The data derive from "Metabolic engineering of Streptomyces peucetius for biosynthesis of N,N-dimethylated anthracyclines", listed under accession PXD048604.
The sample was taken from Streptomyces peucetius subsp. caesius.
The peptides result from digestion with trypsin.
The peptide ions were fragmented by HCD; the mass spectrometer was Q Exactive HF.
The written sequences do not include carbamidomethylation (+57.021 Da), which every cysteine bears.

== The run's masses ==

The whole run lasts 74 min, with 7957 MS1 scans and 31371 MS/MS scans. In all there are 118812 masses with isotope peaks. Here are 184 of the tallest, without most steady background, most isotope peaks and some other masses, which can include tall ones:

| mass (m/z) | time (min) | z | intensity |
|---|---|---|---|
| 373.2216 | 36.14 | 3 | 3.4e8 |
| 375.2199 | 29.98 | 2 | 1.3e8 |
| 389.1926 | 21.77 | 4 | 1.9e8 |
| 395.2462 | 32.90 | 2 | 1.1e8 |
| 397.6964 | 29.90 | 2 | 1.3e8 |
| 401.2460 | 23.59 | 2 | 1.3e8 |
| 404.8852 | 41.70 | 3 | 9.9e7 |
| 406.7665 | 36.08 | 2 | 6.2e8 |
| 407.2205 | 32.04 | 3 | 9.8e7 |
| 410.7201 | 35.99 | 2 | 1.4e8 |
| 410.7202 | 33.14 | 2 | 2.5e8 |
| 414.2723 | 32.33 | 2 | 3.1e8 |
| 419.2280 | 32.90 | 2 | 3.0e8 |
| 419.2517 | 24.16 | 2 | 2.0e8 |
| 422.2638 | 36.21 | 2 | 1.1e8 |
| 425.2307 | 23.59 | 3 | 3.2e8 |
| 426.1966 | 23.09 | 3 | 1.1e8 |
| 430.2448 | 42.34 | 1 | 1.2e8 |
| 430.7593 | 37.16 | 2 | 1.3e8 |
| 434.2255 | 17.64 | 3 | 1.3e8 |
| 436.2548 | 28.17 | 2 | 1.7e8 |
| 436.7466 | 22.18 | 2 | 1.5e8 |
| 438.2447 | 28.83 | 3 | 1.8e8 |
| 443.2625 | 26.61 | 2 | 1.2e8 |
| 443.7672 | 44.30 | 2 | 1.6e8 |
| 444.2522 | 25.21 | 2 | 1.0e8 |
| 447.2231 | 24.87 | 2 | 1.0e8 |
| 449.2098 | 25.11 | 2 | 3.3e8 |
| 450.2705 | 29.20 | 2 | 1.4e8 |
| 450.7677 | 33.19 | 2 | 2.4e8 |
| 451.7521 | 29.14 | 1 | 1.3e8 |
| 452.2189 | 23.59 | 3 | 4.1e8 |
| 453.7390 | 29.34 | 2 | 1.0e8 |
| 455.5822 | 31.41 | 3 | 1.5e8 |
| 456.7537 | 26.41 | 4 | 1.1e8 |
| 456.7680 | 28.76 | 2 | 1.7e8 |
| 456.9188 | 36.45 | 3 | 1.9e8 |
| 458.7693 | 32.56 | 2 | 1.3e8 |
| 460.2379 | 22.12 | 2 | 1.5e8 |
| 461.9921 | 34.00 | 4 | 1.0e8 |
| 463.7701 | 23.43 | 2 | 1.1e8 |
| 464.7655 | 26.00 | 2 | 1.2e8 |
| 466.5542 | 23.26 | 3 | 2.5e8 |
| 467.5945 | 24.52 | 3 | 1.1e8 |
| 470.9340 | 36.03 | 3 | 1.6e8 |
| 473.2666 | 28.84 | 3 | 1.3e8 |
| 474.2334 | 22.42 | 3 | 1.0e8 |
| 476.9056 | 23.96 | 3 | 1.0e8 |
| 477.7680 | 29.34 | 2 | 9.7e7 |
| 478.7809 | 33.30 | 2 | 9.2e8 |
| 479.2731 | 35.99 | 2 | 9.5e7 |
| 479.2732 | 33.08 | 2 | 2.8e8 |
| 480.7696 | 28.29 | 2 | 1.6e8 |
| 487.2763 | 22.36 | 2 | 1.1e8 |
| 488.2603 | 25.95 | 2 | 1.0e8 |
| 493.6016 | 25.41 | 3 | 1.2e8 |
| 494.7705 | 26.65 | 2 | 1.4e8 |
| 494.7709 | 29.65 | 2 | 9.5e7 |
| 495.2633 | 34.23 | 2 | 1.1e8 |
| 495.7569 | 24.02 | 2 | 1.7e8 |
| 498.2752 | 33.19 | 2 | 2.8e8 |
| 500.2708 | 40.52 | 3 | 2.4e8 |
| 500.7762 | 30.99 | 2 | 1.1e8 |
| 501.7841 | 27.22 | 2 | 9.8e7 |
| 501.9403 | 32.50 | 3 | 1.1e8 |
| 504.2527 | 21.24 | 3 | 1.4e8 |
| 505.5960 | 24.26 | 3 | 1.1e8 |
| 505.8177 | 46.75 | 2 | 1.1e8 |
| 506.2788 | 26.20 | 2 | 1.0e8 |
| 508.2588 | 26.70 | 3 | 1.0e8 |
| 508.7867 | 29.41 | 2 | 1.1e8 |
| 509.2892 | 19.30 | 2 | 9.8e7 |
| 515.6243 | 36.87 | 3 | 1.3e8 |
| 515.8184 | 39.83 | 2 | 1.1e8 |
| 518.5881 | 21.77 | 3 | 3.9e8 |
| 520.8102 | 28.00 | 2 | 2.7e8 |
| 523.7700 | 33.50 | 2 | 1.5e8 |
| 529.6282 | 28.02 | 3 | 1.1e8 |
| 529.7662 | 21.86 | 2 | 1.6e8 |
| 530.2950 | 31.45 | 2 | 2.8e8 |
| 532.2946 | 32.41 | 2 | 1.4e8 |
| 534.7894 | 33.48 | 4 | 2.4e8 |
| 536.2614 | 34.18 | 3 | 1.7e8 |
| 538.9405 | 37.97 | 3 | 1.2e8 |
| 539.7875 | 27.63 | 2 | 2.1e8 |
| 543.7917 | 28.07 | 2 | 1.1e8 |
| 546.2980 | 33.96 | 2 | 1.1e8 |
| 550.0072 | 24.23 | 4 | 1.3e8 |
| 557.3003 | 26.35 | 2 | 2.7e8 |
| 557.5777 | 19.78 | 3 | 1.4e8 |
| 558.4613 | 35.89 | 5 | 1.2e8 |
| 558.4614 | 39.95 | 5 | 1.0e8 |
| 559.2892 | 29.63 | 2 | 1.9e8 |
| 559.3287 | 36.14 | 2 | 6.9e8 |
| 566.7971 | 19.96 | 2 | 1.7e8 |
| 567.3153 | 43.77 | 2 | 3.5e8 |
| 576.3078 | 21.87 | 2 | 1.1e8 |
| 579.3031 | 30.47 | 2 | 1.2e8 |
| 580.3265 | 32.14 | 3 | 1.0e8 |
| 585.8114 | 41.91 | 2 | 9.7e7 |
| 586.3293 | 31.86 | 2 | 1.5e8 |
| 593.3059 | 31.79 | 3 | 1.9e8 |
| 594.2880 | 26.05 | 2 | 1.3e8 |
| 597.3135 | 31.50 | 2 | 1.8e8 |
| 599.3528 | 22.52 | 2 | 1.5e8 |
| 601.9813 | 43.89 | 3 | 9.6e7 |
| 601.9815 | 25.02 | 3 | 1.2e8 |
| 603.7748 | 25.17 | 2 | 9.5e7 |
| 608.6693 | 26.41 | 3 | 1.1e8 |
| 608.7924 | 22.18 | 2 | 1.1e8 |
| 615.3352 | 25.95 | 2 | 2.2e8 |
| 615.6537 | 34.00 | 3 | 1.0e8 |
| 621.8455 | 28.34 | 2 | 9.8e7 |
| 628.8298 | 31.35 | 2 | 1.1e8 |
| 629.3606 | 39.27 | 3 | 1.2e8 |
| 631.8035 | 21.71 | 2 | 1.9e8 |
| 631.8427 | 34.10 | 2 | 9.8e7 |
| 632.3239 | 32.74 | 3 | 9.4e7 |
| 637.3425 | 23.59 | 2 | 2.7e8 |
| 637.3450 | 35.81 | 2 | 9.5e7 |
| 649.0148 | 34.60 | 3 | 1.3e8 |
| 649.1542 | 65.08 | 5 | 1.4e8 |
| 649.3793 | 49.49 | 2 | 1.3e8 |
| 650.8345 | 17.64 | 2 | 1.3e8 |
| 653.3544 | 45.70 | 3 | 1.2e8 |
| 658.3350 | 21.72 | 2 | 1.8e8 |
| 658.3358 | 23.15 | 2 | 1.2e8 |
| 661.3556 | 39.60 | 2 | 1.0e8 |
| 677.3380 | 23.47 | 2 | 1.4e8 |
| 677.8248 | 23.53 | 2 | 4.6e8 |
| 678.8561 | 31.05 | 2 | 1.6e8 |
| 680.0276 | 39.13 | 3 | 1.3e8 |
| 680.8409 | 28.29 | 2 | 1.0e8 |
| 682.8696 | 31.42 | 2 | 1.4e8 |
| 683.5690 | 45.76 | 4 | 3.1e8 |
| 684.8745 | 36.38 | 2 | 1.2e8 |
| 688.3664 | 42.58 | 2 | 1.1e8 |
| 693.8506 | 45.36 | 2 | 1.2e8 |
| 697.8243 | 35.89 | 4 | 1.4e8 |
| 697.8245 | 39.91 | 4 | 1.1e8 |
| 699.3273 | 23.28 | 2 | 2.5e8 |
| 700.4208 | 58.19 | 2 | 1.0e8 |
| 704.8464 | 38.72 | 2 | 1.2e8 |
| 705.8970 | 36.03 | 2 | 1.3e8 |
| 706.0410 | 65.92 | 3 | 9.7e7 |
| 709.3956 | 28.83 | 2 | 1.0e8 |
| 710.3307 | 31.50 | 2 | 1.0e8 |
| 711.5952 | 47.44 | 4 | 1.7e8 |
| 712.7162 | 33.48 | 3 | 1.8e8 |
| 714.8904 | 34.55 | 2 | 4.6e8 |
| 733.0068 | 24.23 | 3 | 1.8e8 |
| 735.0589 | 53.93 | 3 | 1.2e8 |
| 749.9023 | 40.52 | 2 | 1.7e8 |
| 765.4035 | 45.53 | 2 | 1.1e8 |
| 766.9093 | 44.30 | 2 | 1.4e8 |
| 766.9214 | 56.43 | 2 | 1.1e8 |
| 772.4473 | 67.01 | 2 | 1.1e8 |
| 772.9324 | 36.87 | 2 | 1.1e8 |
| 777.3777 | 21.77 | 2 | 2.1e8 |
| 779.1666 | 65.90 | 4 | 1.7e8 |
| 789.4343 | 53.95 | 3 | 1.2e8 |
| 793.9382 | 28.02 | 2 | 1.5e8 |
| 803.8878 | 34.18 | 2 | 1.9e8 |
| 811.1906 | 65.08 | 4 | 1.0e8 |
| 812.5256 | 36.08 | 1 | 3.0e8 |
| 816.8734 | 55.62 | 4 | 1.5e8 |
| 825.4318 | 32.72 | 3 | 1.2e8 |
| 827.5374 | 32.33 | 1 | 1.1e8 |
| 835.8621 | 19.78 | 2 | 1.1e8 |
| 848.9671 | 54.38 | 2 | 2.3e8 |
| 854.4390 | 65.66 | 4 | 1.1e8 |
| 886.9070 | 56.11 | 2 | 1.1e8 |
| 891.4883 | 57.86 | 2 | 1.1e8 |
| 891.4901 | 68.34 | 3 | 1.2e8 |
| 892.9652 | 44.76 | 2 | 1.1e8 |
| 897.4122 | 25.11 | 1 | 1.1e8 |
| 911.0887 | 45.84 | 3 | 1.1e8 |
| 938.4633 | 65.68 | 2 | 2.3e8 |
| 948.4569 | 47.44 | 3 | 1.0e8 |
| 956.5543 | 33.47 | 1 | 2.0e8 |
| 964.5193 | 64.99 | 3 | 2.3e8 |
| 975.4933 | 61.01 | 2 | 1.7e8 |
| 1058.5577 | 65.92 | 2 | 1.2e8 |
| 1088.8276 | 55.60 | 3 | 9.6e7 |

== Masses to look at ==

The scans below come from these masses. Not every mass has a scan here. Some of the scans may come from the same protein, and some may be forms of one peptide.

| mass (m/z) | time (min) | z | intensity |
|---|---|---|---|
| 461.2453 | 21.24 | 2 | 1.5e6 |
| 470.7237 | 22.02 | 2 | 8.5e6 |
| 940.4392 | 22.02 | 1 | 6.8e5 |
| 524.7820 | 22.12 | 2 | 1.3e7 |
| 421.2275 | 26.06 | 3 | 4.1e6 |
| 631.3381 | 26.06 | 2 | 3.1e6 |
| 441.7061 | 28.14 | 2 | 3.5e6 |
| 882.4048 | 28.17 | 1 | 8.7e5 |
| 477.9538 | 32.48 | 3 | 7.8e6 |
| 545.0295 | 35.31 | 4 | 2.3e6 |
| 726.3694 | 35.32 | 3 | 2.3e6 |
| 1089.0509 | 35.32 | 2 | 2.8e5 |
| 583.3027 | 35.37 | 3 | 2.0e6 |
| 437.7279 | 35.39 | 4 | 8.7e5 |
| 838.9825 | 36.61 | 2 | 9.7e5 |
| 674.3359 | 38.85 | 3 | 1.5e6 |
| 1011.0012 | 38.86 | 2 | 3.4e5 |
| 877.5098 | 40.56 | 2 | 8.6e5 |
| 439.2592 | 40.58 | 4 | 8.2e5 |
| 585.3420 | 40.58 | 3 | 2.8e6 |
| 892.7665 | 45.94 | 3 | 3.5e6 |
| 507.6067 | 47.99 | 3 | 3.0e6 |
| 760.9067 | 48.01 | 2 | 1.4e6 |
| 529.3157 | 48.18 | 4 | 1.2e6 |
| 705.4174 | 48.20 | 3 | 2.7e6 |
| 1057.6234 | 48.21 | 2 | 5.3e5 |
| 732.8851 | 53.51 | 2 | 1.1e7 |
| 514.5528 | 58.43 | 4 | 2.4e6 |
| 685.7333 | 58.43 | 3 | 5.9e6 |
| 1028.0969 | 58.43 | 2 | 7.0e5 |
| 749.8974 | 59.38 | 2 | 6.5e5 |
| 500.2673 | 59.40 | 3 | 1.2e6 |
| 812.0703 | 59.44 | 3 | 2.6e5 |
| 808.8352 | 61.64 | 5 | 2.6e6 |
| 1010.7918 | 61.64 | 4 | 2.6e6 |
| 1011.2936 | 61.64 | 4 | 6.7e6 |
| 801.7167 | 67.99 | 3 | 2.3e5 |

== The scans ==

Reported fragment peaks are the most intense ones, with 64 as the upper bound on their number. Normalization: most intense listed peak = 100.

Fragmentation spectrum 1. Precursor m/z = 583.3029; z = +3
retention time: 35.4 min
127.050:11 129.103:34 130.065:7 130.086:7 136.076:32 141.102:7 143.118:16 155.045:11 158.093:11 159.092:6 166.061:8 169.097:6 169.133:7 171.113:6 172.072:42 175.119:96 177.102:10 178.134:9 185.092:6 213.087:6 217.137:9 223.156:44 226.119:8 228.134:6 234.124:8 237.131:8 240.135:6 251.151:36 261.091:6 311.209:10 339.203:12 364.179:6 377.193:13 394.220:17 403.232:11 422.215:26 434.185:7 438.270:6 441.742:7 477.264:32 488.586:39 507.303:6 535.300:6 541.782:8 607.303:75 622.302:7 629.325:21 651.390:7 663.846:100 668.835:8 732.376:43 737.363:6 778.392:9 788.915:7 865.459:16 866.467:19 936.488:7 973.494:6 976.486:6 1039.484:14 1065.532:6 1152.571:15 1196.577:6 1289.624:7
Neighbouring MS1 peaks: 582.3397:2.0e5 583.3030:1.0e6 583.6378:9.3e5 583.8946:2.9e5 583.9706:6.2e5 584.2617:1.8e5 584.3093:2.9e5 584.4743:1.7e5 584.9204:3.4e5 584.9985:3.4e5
Match: GNIHIMEAPRPELDR, probability 0.99
What each peak is: 175.119 (y1); 403.232 (y3); 629.325 (y5); 441.742 (y7^2+); 477.264 (y8^2+); 541.782 (y9^2+); 607.303 (y10^2+); 663.846 (y11^2+); 732.376 (y12^2+); 488.586 (y12^3+); 788.915 (y13^2+); 172.072 (b2); 422.215 (b4); 535.300 (b5); 158.093 (y1-NH3); 865.459 (y7-NH3); 936.488 (y8-NH3); 1065.532 (y9-NH3); 1196.577 (y10-NH3); 155.045 (b2-NH3); 778.392 (b14-H2O^2+); 394.220 (a4); 507.303 (a5); 141.102 (internal AP-CO); 169.097 (internal AP); 223.156 (internal IH-CO); 228.134 (internal NI); 251.151 (internal IH); 261.091 (internal ME)

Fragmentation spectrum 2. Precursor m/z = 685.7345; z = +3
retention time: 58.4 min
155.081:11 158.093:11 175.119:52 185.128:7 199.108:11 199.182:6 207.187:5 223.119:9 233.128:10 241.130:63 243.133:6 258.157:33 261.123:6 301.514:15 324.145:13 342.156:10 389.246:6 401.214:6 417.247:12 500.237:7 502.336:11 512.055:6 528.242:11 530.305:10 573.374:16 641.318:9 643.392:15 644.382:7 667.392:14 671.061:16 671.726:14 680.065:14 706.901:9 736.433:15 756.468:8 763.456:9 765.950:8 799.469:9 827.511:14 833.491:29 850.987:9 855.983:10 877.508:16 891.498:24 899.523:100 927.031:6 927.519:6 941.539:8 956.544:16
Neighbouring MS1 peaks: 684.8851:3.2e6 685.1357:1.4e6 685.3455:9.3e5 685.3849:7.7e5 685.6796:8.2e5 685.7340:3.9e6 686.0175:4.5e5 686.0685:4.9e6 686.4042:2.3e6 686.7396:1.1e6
Match: TRPGLAAYLREAILANAVR, probability 0.99
What each peak is: 175.119 (y1); 530.305 (y5); 643.392 (y6); 756.468 (y7); 827.511 (y8); 956.544 (y9); 765.950 (y14^2+); 850.987 (y16^2+); 899.523 (y17^2+); 258.157 (b2); 667.392 (b7); 706.901 (b13^2+); 763.456 (b14^2+); 855.983 (b16^2+); 891.498 (b17^2+); 158.093 (y1-NH3); 241.130 (b2-NH3); 680.065 (prec-NH3^3+); 155.081 (internal PG); 185.128 (internal LA)

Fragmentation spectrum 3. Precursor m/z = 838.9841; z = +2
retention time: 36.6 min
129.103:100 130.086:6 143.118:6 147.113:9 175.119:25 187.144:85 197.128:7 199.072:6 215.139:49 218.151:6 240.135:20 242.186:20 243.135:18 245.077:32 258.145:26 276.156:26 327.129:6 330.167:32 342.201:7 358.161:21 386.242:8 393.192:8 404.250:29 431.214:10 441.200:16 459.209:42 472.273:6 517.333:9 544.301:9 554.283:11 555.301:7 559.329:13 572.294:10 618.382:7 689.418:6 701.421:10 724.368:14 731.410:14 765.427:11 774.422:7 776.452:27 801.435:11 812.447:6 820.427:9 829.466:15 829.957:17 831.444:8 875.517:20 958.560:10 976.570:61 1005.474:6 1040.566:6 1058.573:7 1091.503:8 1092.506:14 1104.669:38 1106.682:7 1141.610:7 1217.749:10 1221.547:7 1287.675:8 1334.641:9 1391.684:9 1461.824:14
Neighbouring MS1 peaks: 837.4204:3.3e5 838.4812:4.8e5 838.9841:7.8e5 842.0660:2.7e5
Match: TIDELKTVSATIKEK at M+1, probability 0.99
What each peak is: 147.113 (y1); 276.156 (y2); 404.250 (y3); 517.333 (y4); 618.382 (y5); 689.418 (y6); 776.452 (y7); 875.517 (y8); 976.570 (y9); 1104.669 (y10); 1217.749 (y11); 1461.824 (y13); 731.410 (y13^2+); 215.139 (b2); 330.167 (b3); 459.209 (b4); 572.294 (b5); 801.435 (b7); 1058.573 (b10); 765.427 (b14^2+); 129.103 (y1-H2O); 130.086 (y1-NH3); 258.145 (y2-H2O); 386.242 (y3-H2O); 958.560 (y9-H2O); 197.128 (b2-H2O); 441.200 (b4-H2O); 554.283 (b5-H2O); 1040.566 (b10-H2O); 1141.610 (b11-H2O); 187.144 (a2); 431.214 (a4); 544.301 (a5); 829.466 (prec-H2O^2+); 829.957 (prec-NH3^2+); 242.186 (internal LK); 243.135 (internal EL); 245.077 (internal DE); 358.161 (internal IDE)

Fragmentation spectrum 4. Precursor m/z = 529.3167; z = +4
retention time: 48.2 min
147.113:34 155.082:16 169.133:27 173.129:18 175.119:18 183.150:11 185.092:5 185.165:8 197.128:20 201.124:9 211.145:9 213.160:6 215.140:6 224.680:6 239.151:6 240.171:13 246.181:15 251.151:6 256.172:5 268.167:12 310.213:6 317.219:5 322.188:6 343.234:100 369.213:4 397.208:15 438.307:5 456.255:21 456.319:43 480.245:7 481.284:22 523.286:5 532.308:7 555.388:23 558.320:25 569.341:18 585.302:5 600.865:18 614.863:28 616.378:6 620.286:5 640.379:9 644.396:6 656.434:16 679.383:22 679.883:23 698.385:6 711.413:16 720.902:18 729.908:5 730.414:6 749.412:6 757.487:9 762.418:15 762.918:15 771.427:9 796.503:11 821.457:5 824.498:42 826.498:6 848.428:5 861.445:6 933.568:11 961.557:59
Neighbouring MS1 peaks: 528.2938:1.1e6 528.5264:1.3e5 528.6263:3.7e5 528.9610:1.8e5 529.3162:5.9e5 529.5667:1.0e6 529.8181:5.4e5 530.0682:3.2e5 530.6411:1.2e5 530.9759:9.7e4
Match: VRAELAALHPGIETTVLPVK, probability 0.99
What each peak is: 147.113 (y1); 246.181 (y2); 343.234 (y3); 456.319 (y4); 555.388 (y5); 656.434 (y6); 757.487 (y7); 456.255 (b4); 569.341 (b5); 640.379 (b6); 711.413 (b7); 824.498 (b8); 961.557 (b9); 481.284 (b9^2+); 558.320 (b11^2+); 614.863 (b12^2+); 679.383 (b13^2+); 729.908 (b14^2+); 438.307 (y4-H2O); 239.151 (b2-NH3); 720.902 (b14-H2O^2+); 771.427 (b15-H2O^2+); 821.457 (b16-NH3^2+); 796.503 (a8); 933.568 (a9); 155.082 (internal PG); 169.133 (internal PV-CO); 173.129 (internal TV-CO); 183.150 (internal LP-CO); 185.165 (internal VL-CO); 197.128 (internal PV); 201.124 (internal TV); 211.145 (internal LP); 213.160 (internal VL); 251.151 (internal LH); 268.167 (internal PGI); 310.213 (internal VLP); 322.188 (internal ALH); 397.208 (internal PGIE); 679.883 (b13^2+ 13C); 730.414 (b14^2+ 13C)

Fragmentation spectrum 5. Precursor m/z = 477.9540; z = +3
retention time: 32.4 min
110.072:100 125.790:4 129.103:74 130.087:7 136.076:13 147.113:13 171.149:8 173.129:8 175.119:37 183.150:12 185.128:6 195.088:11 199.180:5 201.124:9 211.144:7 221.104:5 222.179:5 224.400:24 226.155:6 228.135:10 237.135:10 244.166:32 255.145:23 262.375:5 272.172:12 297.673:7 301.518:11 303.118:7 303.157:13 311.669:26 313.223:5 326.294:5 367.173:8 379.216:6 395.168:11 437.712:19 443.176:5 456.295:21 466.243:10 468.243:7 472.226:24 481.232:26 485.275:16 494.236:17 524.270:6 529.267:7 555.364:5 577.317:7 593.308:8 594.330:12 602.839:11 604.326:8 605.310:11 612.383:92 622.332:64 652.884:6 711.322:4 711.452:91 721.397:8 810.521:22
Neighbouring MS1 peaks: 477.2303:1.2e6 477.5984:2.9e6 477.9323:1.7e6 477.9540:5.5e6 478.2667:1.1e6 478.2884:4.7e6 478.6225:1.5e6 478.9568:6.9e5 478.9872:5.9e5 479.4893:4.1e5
Match: KVGAEHVVGVALPR, probability 0.99
What each peak is: 175.119 (y1); 272.172 (y2); 456.295 (y4); 555.364 (y5); 612.383 (y6); 711.452 (y7); 810.521 (y8); 602.839 (y12^2+); 485.275 (b5); 622.332 (b6); 311.669 (b6^2+); 721.397 (b7); 255.145 (y2-NH3); 594.330 (y12-NH3^2+); 211.144 (b2-NH3); 468.243 (b5-NH3); 604.326 (b6-H2O); 605.310 (b6-NH3); 303.157 (b6-NH3^2+); 185.128 (internal AL); 228.135 (internal VGA); 237.135 (internal HV); 395.168 (internal GAEH); 110.072 (imm H)

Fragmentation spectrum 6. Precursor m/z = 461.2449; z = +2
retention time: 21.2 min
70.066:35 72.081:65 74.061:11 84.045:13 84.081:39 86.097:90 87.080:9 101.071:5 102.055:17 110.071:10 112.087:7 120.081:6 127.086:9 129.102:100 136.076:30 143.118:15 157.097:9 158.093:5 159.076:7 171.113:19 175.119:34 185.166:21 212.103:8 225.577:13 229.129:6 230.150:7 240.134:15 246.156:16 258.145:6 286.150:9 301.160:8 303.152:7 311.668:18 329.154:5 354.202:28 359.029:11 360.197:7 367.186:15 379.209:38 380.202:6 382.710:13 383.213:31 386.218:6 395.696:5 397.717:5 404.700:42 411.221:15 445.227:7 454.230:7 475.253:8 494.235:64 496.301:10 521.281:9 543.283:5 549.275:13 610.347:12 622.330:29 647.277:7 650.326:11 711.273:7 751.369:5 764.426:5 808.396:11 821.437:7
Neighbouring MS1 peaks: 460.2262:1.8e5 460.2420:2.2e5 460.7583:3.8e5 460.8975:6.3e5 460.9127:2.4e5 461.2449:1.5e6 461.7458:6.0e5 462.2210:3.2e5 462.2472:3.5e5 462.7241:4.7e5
Match: LGEKN(deam)GFR, probability 0.99
What each peak is: 175.119 (y1); 379.209 (y3); 494.235 (y4); 622.330 (y5); 311.668 (y5^2+); 751.369 (y6); 808.396 (y7); 404.700 (y7^2+); 171.113 (b2); 543.283 (b5); 158.093 (y1-NH3); 303.152 (y5-NH3^2+); 367.186 (y6-H2O^2+); 395.696 (y7-H2O^2+); 411.221 (b4-NH3); 143.118 (a2); 84.045 (imm E-H2O); 84.081 (imm K-NH3); 86.097 (imm L/I); 102.055 (imm E); 112.087 (imm R-NH3); 120.081 (imm F)

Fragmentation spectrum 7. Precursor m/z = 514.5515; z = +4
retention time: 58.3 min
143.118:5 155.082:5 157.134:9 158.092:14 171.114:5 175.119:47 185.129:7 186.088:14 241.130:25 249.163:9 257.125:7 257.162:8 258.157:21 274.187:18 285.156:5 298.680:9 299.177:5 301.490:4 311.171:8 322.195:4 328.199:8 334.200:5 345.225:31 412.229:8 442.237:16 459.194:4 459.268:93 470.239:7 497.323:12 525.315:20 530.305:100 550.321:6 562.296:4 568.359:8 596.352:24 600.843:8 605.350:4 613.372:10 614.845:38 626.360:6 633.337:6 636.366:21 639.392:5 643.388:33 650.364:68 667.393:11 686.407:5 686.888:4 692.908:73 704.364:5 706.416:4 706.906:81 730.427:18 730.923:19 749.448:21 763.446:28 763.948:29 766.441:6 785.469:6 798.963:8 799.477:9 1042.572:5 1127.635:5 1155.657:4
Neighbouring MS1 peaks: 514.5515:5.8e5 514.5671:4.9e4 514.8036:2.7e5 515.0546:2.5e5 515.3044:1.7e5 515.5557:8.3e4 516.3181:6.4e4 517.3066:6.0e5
The same neutral mass as scan 2, in a different charge state and at about the same time. The peaks in common include that scan's b2, b7, b13^2+, b14^2+, y1, y5 and y6.
Match: TRPGLAAYLREAILANAVR, probability 0.99
What each peak is: 175.119 (y1); 274.187 (y2); 345.225 (y3); 459.268 (y4); 530.305 (y5); 643.388 (y6); 322.195 (y6^2+); 613.372 (y11^2+); 730.427 (y13^2+); 258.157 (b2); 412.229 (b4); 525.315 (b5); 596.352 (b6); 298.680 (b6^2+); 667.393 (b7); 334.200 (b7^2+); 550.321 (b10^2+); 614.845 (b11^2+); 650.364 (b12^2+); 706.906 (b13^2+); 763.446 (b14^2+); 798.963 (b15^2+); 158.092 (y1-NH3); 257.162 (y2-NH3); 328.199 (y3-NH3); 442.237 (y4-NH3); 626.360 (y6-NH3); 241.130 (b2-NH3); 497.323 (a5); 568.359 (a6); 639.392 (a7); 143.118 (internal GL-CO); 155.082 (internal PG); 157.134 (internal LA-CO); 171.114 (internal GL); 185.129 (internal LA); 186.088 (internal AN); 257.125 (internal ANA); 285.156 (internal NAV); 562.296 (internal YLRE); 730.923 (y13^2+ 13C); 763.948 (b14^2+ 13C)

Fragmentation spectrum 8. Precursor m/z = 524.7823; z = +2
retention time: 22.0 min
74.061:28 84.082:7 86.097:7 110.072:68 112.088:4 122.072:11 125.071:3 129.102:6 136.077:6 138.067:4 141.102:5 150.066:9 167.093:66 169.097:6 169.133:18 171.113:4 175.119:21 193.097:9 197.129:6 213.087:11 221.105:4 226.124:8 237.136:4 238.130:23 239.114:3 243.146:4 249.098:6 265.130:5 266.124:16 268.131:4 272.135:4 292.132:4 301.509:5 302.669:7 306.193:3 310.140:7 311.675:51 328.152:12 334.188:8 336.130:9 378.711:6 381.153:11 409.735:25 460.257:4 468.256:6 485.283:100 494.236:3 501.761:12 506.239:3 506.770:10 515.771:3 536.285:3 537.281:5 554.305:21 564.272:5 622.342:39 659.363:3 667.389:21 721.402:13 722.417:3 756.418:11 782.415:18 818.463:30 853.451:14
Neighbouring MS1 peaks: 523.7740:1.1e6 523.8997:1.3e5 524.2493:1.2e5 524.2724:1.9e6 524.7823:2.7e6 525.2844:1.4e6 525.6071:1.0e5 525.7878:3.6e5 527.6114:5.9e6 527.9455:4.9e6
Match: (ac)-STPVHPVNR, probability 0.99
What each peak is: 175.119 (y1); 485.283 (y4); 243.146 (y4^2+); 622.342 (y5); 311.675 (y5^2+); 721.402 (y6); 818.463 (y7); 409.735 (y7^2+); 460.257 (y8^2+); 328.152 (b3); 564.272 (b5); 272.135 (y2-NH3); 468.256 (y4-NH3); 213.087 (b2-H2O); 310.140 (b3-H2O); 536.285 (a5); 515.771 (prec-H2O^2+); 169.133 (internal PV-CO); 197.129 (internal PV); 237.136 (internal VH); 334.188 (internal PVH); 74.061 (imm T); 110.072 (imm H); 112.088 (imm R-NH3)

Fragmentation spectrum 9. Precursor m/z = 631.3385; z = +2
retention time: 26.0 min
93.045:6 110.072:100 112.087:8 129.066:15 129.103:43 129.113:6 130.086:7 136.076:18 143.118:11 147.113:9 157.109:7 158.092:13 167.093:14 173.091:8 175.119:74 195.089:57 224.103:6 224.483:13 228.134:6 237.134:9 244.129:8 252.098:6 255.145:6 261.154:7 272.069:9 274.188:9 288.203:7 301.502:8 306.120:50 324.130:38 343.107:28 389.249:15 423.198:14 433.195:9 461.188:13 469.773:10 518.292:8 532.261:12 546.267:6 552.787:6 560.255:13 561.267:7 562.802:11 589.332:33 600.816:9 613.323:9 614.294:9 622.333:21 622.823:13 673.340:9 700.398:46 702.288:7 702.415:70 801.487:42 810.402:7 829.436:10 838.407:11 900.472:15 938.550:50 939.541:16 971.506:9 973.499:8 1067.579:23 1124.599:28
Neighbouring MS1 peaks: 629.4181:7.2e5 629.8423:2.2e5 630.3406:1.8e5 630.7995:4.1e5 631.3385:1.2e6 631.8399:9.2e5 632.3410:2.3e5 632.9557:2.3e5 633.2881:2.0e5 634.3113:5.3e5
Match: HGEHVLAETLR, probability 0.99
What each peak is: 175.119 (y1); 288.203 (y2); 389.249 (y3); 518.292 (y4); 589.332 (y5); 702.415 (y6); 801.487 (y7); 938.550 (y8); 469.773 (y8^2+); 1067.579 (y9); 1124.599 (y10); 562.802 (y10^2+); 195.089 (b2); 324.130 (b3); 461.188 (b4); 560.255 (b5); 673.340 (b6); 157.109 (y1-H2O); 158.092 (y1-NH3); 306.120 (b3-H2O); 167.093 (a2); 433.195 (a4); 532.261 (a5); 622.333 (prec-H2O^2+); 622.823 (prec-NH3^2+); 237.134 (internal HV); 423.198 (internal GEHV); 110.072 (imm H); 112.087 (imm R-NH3); 129.113 (imm R)

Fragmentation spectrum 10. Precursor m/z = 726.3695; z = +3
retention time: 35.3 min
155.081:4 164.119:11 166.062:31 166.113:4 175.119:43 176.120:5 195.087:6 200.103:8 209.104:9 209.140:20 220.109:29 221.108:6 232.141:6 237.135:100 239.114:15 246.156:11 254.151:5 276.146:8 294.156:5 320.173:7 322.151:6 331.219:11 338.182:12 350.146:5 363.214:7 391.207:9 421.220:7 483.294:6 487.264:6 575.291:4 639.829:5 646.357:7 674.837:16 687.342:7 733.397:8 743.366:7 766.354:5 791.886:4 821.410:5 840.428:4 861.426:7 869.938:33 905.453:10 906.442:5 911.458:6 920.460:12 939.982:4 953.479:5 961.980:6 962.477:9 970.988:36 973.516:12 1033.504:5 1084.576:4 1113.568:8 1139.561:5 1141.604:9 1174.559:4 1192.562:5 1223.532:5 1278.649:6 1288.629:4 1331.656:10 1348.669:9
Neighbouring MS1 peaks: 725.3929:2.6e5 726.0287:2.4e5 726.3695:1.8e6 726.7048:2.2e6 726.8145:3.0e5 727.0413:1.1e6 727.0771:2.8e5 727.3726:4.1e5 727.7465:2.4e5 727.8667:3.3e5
Match: VHTTPGVHPYDEVVWERR, probability 0.99
What each peak is: 175.119 (y1); 331.219 (y2); 166.113 (y2^2+); 973.516 (y7); 487.264 (y7^2+); 1348.669 (y10); 674.837 (y10^2+); 743.366 (y11^2+); 821.410 (y13^2+); 869.938 (y14^2+); 920.460 (y15^2+); 970.988 (y16^2+); 237.135 (b2); 338.182 (b3); 861.426 (y14-NH3^2+); 911.458 (y15-H2O^2+); 961.980 (y16-H2O^2+); 962.477 (y16-NH3^2+); 320.173 (b3-H2O); 421.220 (b4-H2O); 575.291 (b6-H2O); 209.140 (a2); 155.081 (internal PG); 239.114 (internal HT); 254.151 (internal PGV); 294.156 (internal GVH); 391.207 (internal PGVH)

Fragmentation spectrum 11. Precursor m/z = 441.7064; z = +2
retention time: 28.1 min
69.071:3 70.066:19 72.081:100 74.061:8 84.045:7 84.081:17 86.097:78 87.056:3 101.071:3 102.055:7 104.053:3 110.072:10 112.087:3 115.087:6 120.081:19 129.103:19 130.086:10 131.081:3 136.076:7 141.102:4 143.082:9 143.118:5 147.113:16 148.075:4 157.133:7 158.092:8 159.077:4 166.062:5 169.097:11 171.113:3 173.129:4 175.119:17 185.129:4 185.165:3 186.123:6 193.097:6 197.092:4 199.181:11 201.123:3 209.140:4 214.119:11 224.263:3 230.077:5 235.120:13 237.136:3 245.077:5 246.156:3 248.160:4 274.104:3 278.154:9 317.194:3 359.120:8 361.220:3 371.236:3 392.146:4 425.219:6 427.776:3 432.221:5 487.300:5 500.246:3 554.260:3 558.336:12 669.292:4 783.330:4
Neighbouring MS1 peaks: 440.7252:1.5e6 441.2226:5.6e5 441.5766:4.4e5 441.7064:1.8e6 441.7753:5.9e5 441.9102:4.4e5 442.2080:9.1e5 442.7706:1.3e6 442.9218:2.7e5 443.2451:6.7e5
Match: VNDEFMK, probability 0.99
What each peak is: 147.113 (y1); 278.154 (y2); 425.219 (y3); 554.260 (y4); 669.292 (y5); 783.330 (y6); 214.119 (b2); 129.103 (y1-H2O); 130.086 (y1-NH3); 197.092 (b2-NH3); 186.123 (a2); 359.120 (internal NDE); 392.146 (internal DEF); 72.081 (imm V); 84.045 (imm E-H2O); 84.081 (imm K-NH3); 87.056 (imm N); 102.055 (imm E); 104.053 (imm M); 120.081 (imm F)

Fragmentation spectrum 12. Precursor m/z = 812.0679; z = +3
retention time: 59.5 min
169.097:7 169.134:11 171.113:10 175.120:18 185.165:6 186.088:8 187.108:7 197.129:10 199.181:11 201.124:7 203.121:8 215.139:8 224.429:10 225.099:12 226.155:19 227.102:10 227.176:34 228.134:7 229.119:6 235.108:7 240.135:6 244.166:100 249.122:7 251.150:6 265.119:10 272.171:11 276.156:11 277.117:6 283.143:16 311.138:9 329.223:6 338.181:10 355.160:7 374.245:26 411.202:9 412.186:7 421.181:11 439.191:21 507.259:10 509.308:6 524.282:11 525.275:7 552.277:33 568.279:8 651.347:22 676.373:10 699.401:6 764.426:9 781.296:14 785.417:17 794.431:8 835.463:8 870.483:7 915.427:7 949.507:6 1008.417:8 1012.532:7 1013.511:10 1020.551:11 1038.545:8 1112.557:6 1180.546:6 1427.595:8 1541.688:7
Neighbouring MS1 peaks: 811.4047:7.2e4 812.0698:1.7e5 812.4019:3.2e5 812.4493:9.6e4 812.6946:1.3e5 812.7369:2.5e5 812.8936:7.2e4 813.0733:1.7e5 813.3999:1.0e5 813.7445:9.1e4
Match: DVSHLVIANAYAGVHSFYMDPK, probability 0.90
What each peak is: 244.166 (y2); 1180.546 (y10); 439.191 (b4); 552.277 (b5); 651.347 (b6); 764.426 (b7); 835.463 (b8); 949.507 (b9); 1020.551 (b10); 226.155 (y2-H2O); 421.181 (b4-H2O); 187.108 (a2); 411.202 (a4); 524.282 (a5); 228.134 (internal AGV); 338.181 (internal SHL)

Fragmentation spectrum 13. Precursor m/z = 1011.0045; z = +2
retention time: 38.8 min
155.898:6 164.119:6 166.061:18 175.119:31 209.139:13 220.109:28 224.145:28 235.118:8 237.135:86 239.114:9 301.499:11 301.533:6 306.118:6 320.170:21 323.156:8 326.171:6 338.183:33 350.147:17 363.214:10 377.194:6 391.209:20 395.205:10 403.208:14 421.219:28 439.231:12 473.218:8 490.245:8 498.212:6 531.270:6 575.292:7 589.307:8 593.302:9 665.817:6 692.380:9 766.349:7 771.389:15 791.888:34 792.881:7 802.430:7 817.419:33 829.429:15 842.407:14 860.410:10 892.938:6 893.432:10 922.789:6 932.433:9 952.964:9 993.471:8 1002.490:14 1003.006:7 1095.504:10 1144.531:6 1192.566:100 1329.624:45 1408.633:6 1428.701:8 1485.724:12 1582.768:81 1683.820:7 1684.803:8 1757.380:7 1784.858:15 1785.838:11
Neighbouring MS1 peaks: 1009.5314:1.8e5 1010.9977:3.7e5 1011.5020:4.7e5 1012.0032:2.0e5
Compared with scan 10, the neutral mass is about 156.09 Da lighter. Shared peaks include that scan's b2, b3 and y1. Moved by the same mass, divided by the ion's charge: that scan's y7 to 817.419 (y6 here), y10 to 1192.566 (y9 here), y14^2+ to 791.888 (y13^2+ here), y15^2+ to 842.407 (y14^2+ here), y16^2+ to 892.938 (y15^2+ here).
Match: VHTTPGVHPYDEVVWER, probability 0.99
What each peak is: 175.119 (y1); 490.245 (y3); 589.307 (y4); 817.419 (y6); 932.433 (y7); 1095.504 (y8); 1192.566 (y9); 1329.624 (y10); 1428.701 (y11); 1485.724 (y12); 1582.768 (y13); 791.888 (y13^2+); 1683.820 (y14); 842.407 (y14^2+); 1784.858 (y15); 892.938 (y15^2+); 237.135 (b2); 338.183 (b3); 439.231 (b4); 593.302 (b6); 692.380 (b7); 829.429 (b8); 473.218 (y3-NH3); 952.964 (y16-NH3^2+); 320.170 (b3-H2O); 421.219 (b4-H2O); 575.292 (b6-H2O); 209.139 (a2); 1002.490 (prec-NH3^2+); 235.118 (internal HP); 239.114 (internal HT); 391.209 (internal PGVH)

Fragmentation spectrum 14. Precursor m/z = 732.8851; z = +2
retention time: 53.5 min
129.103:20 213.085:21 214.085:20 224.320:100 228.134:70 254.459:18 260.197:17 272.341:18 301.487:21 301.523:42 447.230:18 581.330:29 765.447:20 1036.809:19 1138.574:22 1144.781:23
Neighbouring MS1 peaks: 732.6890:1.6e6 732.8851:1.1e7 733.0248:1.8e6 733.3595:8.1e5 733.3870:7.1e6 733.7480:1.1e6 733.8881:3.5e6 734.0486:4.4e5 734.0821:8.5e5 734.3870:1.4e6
Match: GGIVDEEALYSALK, probability 0.90
What each peak is: 260.197 (y2); 581.330 (y5); 765.447 (y7); 1138.574 (y10); 228.134 (b3); 129.103 (y1-H2O)

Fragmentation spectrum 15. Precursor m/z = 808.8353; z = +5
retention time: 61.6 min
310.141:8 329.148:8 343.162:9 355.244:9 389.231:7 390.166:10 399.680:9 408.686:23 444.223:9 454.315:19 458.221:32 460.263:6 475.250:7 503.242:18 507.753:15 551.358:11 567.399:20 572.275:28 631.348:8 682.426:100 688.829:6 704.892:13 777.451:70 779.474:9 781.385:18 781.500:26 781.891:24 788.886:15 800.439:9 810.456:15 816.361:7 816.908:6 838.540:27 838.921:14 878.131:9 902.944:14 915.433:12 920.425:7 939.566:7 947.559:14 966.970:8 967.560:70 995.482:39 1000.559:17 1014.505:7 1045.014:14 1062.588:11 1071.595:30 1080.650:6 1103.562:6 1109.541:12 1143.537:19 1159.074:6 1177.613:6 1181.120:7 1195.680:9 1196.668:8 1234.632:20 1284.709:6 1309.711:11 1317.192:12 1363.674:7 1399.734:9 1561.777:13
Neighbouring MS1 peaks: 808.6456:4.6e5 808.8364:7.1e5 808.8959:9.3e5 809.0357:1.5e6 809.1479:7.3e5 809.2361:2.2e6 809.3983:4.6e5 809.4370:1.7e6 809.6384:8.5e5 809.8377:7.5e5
Match: RVVVLDVGELDNVASLGVRPVGYAPTEGDDGIPEYLKK, probability 0.99
What each peak is: 551.358 (y4); 777.451 (y6); 389.231 (y6^2+); 947.559 (y8); 1062.588 (y9); 1177.613 (y10); 1234.632 (y11); 1363.674 (y12); 1561.777 (y14); 781.385 (y14^2+); 816.908 (y15^2+); 1181.120 (y22^2+); 878.131 (y25^3+); 355.244 (b3); 454.315 (b4); 567.399 (b5); 682.426 (b6); 781.500 (b7); 967.560 (b9); 1080.650 (b10); 1195.680 (b11); 1309.711 (b12); 704.892 (b13^2+); 939.566 (a9); 329.148 (internal DNV); 343.162 (internal LDN); 390.166 (internal PEY); 631.348 (internal PEYLK); 781.891 (y14^2+ 13C)

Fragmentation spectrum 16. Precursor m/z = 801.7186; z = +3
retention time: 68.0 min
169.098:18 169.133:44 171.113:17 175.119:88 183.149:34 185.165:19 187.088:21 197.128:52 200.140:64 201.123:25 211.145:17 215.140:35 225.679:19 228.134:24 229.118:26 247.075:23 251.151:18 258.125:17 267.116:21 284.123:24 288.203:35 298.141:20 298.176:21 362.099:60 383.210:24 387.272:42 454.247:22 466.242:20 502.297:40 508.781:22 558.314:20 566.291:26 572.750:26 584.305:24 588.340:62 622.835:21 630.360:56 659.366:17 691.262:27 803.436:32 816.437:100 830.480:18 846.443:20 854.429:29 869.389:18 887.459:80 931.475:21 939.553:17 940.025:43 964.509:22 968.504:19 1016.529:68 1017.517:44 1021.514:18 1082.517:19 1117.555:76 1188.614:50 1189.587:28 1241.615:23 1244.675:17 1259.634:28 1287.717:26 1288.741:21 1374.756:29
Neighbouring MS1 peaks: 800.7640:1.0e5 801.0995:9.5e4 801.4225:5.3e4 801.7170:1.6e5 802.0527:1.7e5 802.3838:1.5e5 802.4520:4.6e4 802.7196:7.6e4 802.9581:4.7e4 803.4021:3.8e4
Match: MDDLDTPVWAAATEAWQDVLR, probability 0.50; else MDDLDTPVWAAATEAWQDVIR, probability 0.50
The sequence fits with Ile and with Leu.
What each peak is under the best match: 175.119 (y1); 288.203 (y2); 387.272 (y3); 502.297 (y4); 630.360 (y5); 816.437 (y6); 887.459 (y7); 1016.529 (y8); 1117.555 (y9); 1188.614 (y10); 1259.634 (y11); 1021.514 (y18^2+); 247.075 (b2); 362.099 (b3); 691.262 (b6); 1241.615 (y11-H2O); 298.176 (internal TPV); 383.210 (internal PVW); 454.247 (internal PVWA)

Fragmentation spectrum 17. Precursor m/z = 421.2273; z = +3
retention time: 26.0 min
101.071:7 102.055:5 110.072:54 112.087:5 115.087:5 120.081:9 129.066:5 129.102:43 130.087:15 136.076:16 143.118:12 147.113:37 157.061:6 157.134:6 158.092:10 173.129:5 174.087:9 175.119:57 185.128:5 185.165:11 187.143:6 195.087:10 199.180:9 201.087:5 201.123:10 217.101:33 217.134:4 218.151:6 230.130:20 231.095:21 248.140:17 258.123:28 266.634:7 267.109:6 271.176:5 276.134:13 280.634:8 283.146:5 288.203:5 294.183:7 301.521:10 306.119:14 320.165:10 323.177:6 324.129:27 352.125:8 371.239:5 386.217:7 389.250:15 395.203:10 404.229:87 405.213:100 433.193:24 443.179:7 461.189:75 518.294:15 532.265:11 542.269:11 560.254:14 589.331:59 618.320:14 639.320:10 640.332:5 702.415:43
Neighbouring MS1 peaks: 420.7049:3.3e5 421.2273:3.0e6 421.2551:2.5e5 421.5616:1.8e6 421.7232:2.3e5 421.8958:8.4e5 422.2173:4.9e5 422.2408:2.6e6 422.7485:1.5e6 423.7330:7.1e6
The same neutral mass as scan 9, in a different charge state and at about the same time. Recurring here: scan 9's b4, b5, y1, y2, y3, y4, y5 and y6.
Match: HGEHVLAETLR, probability 0.99
What each peak is: 175.119 (y1); 288.203 (y2); 389.250 (y3); 518.294 (y4); 589.331 (y5); 702.415 (y6); 195.087 (b2); 324.129 (b3); 461.189 (b4); 231.095 (b4^2+); 560.254 (b5); 280.634 (b5^2+); 158.092 (y1-NH3); 271.176 (y2-NH3); 371.239 (y3-H2O); 306.119 (b3-H2O); 443.179 (b4-H2O); 433.193 (a4); 532.265 (a5); 102.055 (imm E); 110.072 (imm H); 112.087 (imm R-NH3)

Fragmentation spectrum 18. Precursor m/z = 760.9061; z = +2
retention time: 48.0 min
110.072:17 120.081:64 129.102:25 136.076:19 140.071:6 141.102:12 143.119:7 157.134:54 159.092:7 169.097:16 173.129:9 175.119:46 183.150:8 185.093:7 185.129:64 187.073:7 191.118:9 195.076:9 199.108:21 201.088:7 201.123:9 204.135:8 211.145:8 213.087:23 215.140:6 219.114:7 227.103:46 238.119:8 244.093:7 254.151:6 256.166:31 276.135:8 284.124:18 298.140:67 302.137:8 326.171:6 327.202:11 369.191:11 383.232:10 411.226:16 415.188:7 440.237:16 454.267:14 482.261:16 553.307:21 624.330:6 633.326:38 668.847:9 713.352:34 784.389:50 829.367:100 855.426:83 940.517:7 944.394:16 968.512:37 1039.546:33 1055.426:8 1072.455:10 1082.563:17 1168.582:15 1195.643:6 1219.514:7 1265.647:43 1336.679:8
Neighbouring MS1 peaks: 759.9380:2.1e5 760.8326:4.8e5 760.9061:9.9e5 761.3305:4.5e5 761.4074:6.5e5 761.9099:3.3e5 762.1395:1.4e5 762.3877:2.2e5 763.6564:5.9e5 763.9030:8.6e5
Match: AIAPEALAACIAGHR, probability 0.99
What each peak is: 175.119 (y1); 440.237 (y4); 713.352 (y6); 784.389 (y7); 855.426 (y8); 968.512 (y9); 1039.546 (y10); 1168.582 (y11); 1265.647 (y12); 633.326 (y12^2+); 1336.679 (y13); 668.847 (y13^2+); 185.129 (b2); 256.166 (b3); 482.261 (b5); 157.134 (a2); 454.267 (a5); 141.102 (internal AP-CO); 169.097 (internal AP); 199.108 (internal PE-CO); 201.088 (internal EA); 227.103 (internal PE); 298.140 (internal APE); 327.202 (internal ALAA); 411.226 (internal IAPE); 110.072 (imm H)
Apparently also in the isolation window: ETAFQDPCSYFR, 2+, precursor 760.83. Ions: 302.137 (b3); 829.367 (y6); 944.394 (y7); 1072.455 (y8); 1219.514 (y9)

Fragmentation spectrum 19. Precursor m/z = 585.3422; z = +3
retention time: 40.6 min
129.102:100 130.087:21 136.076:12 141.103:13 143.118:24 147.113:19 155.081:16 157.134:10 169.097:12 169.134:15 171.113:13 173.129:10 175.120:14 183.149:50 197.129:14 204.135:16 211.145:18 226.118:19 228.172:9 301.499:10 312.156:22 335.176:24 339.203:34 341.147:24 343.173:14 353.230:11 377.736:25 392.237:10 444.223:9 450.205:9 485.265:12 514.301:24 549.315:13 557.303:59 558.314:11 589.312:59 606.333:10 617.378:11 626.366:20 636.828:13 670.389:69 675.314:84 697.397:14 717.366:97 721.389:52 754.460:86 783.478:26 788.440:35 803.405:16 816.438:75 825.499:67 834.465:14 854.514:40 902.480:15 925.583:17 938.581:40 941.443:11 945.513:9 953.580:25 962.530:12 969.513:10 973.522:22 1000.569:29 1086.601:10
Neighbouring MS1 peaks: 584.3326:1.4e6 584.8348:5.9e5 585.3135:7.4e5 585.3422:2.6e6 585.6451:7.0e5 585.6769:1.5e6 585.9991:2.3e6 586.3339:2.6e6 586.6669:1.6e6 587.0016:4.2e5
Match: RLGFDQVIAPVRPSAK, probability 0.90
What each peak is: 147.113 (y1); 754.460 (y7); 377.736 (y7^2+); 825.499 (y8); 938.581 (y9); 589.312 (b5); 717.366 (b6); 816.438 (b7); 1000.569 (b9); 549.315 (b10^2+); 129.102 (y1-H2O); 130.087 (y1-NH3); 788.440 (a7); 353.230 (internal PVR)

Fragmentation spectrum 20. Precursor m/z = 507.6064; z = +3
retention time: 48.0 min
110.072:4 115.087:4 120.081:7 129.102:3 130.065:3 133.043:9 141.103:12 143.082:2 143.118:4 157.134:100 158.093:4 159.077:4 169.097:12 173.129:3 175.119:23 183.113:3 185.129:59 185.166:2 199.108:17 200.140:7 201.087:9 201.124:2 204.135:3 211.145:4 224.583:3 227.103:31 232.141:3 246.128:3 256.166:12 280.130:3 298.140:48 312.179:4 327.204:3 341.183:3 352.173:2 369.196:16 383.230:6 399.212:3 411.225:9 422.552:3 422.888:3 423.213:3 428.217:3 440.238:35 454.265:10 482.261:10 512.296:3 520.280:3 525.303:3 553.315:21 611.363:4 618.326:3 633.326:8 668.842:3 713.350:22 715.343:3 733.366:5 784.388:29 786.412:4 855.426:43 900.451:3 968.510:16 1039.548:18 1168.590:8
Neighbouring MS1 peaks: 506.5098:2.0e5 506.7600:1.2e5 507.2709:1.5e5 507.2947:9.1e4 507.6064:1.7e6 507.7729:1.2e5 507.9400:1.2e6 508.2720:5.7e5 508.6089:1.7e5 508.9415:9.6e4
The same neutral mass as scan 18, in a different charge state and at about the same time. Recurring here: that scan's y6, y7, y8, y9, y10, y11, y12^2+ and y13^2+.
Match: AIAPEALAACIAGHR, probability 0.99
What each peak is: 175.119 (y1); 312.179 (y2); 369.196 (y3); 440.238 (y4); 713.350 (y6); 784.388 (y7); 855.426 (y8); 428.217 (y8^2+); 968.510 (y9); 1039.548 (y10); 520.280 (y10^2+); 1168.590 (y11); 633.326 (y12^2+); 422.552 (y12^3+); 668.842 (y13^2+); 185.129 (b2); 256.166 (b3); 482.261 (b5); 158.093 (y1-NH3); 352.173 (y3-NH3); 423.213 (y4-NH3); 157.134 (a2); 454.265 (a5); 115.087 (internal AA-CO); 141.103 (internal AP-CO); 143.082 (internal AA); 169.097 (internal AP); 199.108 (internal PE-CO); 201.087 (internal EA); 227.103 (internal PE); 280.130 (internal APE-H2O); 298.140 (internal APE); 327.204 (internal ALAA); 411.225 (internal IAPE); 110.072 (imm H); 133.043 (imm C(cam)); 422.888 (y12^3+ 13C)

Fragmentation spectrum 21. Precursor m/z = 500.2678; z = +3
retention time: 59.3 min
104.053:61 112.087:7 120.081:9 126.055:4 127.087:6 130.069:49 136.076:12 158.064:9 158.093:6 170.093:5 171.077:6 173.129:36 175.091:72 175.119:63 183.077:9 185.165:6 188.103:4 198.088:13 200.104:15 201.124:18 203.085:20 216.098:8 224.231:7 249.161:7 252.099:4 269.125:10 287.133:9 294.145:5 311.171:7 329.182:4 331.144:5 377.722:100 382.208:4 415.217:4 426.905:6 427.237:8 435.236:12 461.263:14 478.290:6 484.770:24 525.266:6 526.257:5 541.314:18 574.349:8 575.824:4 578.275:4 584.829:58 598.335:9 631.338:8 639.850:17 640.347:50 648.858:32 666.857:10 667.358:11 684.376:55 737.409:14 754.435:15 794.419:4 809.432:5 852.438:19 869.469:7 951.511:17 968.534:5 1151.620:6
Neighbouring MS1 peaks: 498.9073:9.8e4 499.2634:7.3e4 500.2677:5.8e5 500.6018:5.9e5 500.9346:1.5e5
Match: MAQSIVDYIFRR, probability 0.99
What each peak is: 175.119 (y1); 478.290 (y3); 754.435 (y5); 377.722 (y5^2+); 869.469 (y6); 435.236 (y6^2+); 968.534 (y7); 484.770 (y7^2+); 541.314 (y8^2+); 584.829 (y9^2+); 648.858 (y10^2+); 684.376 (y11^2+); 203.085 (b2); 331.144 (b3); 158.093 (y1-NH3); 461.263 (y3-NH3); 574.349 (y4-NH3); 737.409 (y5-NH3); 852.438 (y6-NH3); 951.511 (y7-NH3); 1151.620 (y9-NH3); 575.824 (y9-H2O^2+); 639.850 (y10-H2O^2+); 640.347 (y10-NH3^2+); 175.091 (a2); 173.129 (internal SI-CO); 188.103 (internal QS-CO); 198.088 (internal QS-H2O); 200.104 (internal AQ); 201.124 (internal SI); 216.098 (internal QS); 269.125 (internal AQS-H2O); 287.133 (internal AQS); 311.171 (internal QSI-H2O); 329.182 (internal QSI); 415.217 (internal SIVD); 104.053 (imm M); 112.087 (imm R-NH3); 120.081 (imm F); 136.076 (imm Y)

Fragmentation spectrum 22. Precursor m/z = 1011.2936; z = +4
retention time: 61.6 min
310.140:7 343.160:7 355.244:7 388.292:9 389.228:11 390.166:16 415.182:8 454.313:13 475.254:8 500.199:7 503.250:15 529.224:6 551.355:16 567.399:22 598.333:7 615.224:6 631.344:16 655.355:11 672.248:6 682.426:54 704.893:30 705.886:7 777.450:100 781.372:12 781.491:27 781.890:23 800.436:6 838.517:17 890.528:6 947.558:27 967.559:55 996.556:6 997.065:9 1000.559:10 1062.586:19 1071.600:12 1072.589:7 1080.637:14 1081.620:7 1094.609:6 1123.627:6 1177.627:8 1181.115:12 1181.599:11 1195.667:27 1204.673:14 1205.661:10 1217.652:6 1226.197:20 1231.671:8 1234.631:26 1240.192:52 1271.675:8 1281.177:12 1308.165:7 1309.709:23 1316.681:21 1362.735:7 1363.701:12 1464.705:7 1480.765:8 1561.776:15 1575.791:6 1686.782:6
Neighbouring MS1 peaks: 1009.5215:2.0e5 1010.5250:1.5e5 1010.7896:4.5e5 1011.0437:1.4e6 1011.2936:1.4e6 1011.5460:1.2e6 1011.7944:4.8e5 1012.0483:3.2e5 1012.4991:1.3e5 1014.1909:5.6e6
Match: RVVVLDVGELDNVASLGVRPVGYAPTEGDDGIPEYLKK at M+2, probability 0.99
What each peak is: 388.292 (y3); 551.355 (y4); 777.450 (y6); 389.228 (y6^2+); 890.528 (y7); 947.558 (y8); 1062.586 (y9); 1177.627 (y10); 1234.631 (y11); 1363.701 (y12); 1464.705 (y13); 1561.776 (y14); 1181.115 (y22^2+); 1281.177 (y24^2+); 1316.681 (y25^2+); 1480.765 (y28^2+); 355.244 (b3); 454.313 (b4); 567.399 (b5); 682.426 (b6); 781.491 (b7); 838.517 (b8); 967.559 (b9); 1080.637 (b10); 1195.667 (b11); 598.333 (b11^2+); 1309.709 (b12); 655.355 (b12^2+); 704.893 (b13^2+); 996.556 (b19^2+); 1094.609 (b21^2+); 1204.673 (b23^2+); 1240.192 (b24^2+); 1575.791 (b31^2+); 1308.165 (y25-NH3^2+); 1231.671 (b24-NH3^2+); 343.160 (internal LDN); 390.166 (internal PEY); 415.182 (internal GELD); 500.199 (internal PTEGD); 503.250 (internal IPEY); 615.224 (internal PTEGDD); 631.344 (internal PEYLK); 997.065 (b19^2+ 13C)

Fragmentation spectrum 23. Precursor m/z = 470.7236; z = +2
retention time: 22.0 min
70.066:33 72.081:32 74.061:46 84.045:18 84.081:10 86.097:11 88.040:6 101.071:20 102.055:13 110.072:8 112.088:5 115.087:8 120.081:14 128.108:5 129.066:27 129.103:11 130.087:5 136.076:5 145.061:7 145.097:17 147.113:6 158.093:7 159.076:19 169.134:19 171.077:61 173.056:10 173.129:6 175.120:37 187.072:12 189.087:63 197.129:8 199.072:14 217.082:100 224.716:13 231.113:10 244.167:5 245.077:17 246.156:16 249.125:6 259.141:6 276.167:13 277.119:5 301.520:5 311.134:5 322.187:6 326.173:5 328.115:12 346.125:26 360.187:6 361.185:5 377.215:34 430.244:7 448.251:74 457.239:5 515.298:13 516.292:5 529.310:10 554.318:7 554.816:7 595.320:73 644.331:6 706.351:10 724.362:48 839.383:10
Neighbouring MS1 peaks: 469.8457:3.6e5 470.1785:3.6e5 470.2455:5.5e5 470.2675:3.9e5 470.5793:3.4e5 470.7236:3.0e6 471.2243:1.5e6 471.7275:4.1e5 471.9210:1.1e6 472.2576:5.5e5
Match: TDEFATTR, probability 0.99
What each peak is: 175.120 (y1); 276.167 (y2); 377.215 (y3); 448.251 (y4); 595.320 (y5); 724.362 (y6); 839.383 (y7); 217.082 (b2); 346.125 (b3); 158.093 (y1-NH3); 259.141 (y2-NH3); 360.187 (y3-NH3); 430.244 (y4-H2O); 706.351 (y6-H2O); 199.072 (b2-H2O); 328.115 (b3-H2O); 74.061 (a1); 189.087 (a2); 245.077 (internal DE); 249.125 (internal EF-CO); 277.119 (internal EF); 84.045 (imm E-H2O); 88.040 (imm D); 102.055 (imm E); 112.088 (imm R-NH3); 120.081 (imm F)

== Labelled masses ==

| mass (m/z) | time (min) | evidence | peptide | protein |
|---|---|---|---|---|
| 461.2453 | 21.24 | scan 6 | LGEKN(deam)GFR | Vitamin B12-dependent ribonucleotide reductase (A0ABY6ICZ3) |
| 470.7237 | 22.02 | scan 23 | TDEFATTR | SDR family oxidoreductase (A0ABY6ICU7) |
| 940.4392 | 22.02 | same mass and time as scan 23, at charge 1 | TDEFATTR | SDR family oxidoreductase (A0ABY6ICU7) |
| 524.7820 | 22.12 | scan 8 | (ac)-STPVHPVNR | - |
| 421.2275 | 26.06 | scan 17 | HGEHVLAETLR | SDR family oxidoreductase (A0ABY6ICU7) |
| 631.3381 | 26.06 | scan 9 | HGEHVLAETLR | SDR family oxidoreductase (A0ABY6ICU7) |
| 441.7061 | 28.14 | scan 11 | VNDEFMK | Vitamin B12-dependent ribonucleotide reductase (A0ABY6ICZ3) |
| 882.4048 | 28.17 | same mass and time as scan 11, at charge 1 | VNDEFMK | Vitamin B12-dependent ribonucleotide reductase (A0ABY6ICZ3) |
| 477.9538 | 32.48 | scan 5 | KVGAEHVVGVALPR | - |
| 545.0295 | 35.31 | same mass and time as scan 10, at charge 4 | VHTTPGVHPYDEVVWERR | Vitamin B12-dependent ribonucleotide reductase (A0ABY6ICZ3) |
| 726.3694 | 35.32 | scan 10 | VHTTPGVHPYDEVVWERR | Vitamin B12-dependent ribonucleotide reductase (A0ABY6ICZ3) |
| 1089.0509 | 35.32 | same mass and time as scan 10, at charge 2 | VHTTPGVHPYDEVVWERR | Vitamin B12-dependent ribonucleotide reductase (A0ABY6ICZ3) |
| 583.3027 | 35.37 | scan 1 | GNIHIMEAPRPELDR | - |
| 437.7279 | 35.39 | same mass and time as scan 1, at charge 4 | GNIHIMEAPRPELDR | - |
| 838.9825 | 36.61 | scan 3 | TIDELKTVSATIKEK at M+1 | - |
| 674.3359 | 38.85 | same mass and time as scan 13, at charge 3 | VHTTPGVHPYDEVVWER | Vitamin B12-dependent ribonucleotide reductase (A0ABY6ICZ3) |
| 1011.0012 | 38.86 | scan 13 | VHTTPGVHPYDEVVWER | Vitamin B12-dependent ribonucleotide reductase (A0ABY6ICZ3) |
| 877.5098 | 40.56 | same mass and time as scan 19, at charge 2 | RLGFDQVIAPVRPSAK | - |
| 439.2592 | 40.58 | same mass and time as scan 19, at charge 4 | RLGFDQVIAPVRPSAK | - |
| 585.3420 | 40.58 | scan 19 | RLGFDQVIAPVRPSAK | - |
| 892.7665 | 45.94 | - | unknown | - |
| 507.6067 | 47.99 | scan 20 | AIAPEALAACIAGHR | - |
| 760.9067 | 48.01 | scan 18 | AIAPEALAACIAGHR | - |
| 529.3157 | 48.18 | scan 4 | VRAELAALHPGIETTVLPVK | - |
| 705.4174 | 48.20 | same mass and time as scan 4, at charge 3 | VRAELAALHPGIETTVLPVK | - |
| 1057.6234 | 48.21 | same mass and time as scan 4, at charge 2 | VRAELAALHPGIETTVLPVK | - |
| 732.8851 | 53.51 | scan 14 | GGIVDEEALYSALK | - |
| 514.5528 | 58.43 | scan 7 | TRPGLAAYLREAILANAVR | - |
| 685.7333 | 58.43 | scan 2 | TRPGLAAYLREAILANAVR | - |
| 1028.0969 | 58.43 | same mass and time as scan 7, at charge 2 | TRPGLAAYLREAILANAVR | - |
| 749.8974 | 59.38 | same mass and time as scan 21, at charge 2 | MAQSIVDYIFRR | Vitamin B12-dependent ribonucleotide reductase (A0ABY6ICZ3) |
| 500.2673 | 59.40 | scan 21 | MAQSIVDYIFRR | Vitamin B12-dependent ribonucleotide reductase (A0ABY6ICZ3) |
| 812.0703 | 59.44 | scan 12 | DVSHLVIANAYAGVHSFYMDPK | - |
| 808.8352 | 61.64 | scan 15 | RVVVLDVGELDNVASLGVRPVGYAPTEGDDGIPEYLKK | - |
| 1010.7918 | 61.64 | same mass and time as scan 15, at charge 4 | RVVVLDVGELDNVASLGVRPVGYAPTEGDDGIPEYLKK | - |
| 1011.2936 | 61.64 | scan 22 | RVVVLDVGELDNVASLGVRPVGYAPTEGDDGIPEYLKK at M+2 | - |
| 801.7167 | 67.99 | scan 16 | MDDLDTPVWAAATEAWQDVLR (I or L uncertain) | Vitamin B12-dependent ribonucleotide reductase (A0ABY6ICZ3) |

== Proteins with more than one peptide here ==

- Scans 6, 10, 11, 13, 16 and 21: 6 peptides of Vitamin B12-dependent ribonucleotide reductase (OGH68_27705, A0ABY6ICZ3). These scans cover residues 28-45, 293-299, 517-545 and 834-845 of its 960 residues.
- Scans 9, 17 and 23: 2 peptides of SDR family oxidoreductase (OGH68_20920, A0ABY6ICU7). These scans cover residues 157-167 and 187-194 of its 254 residues.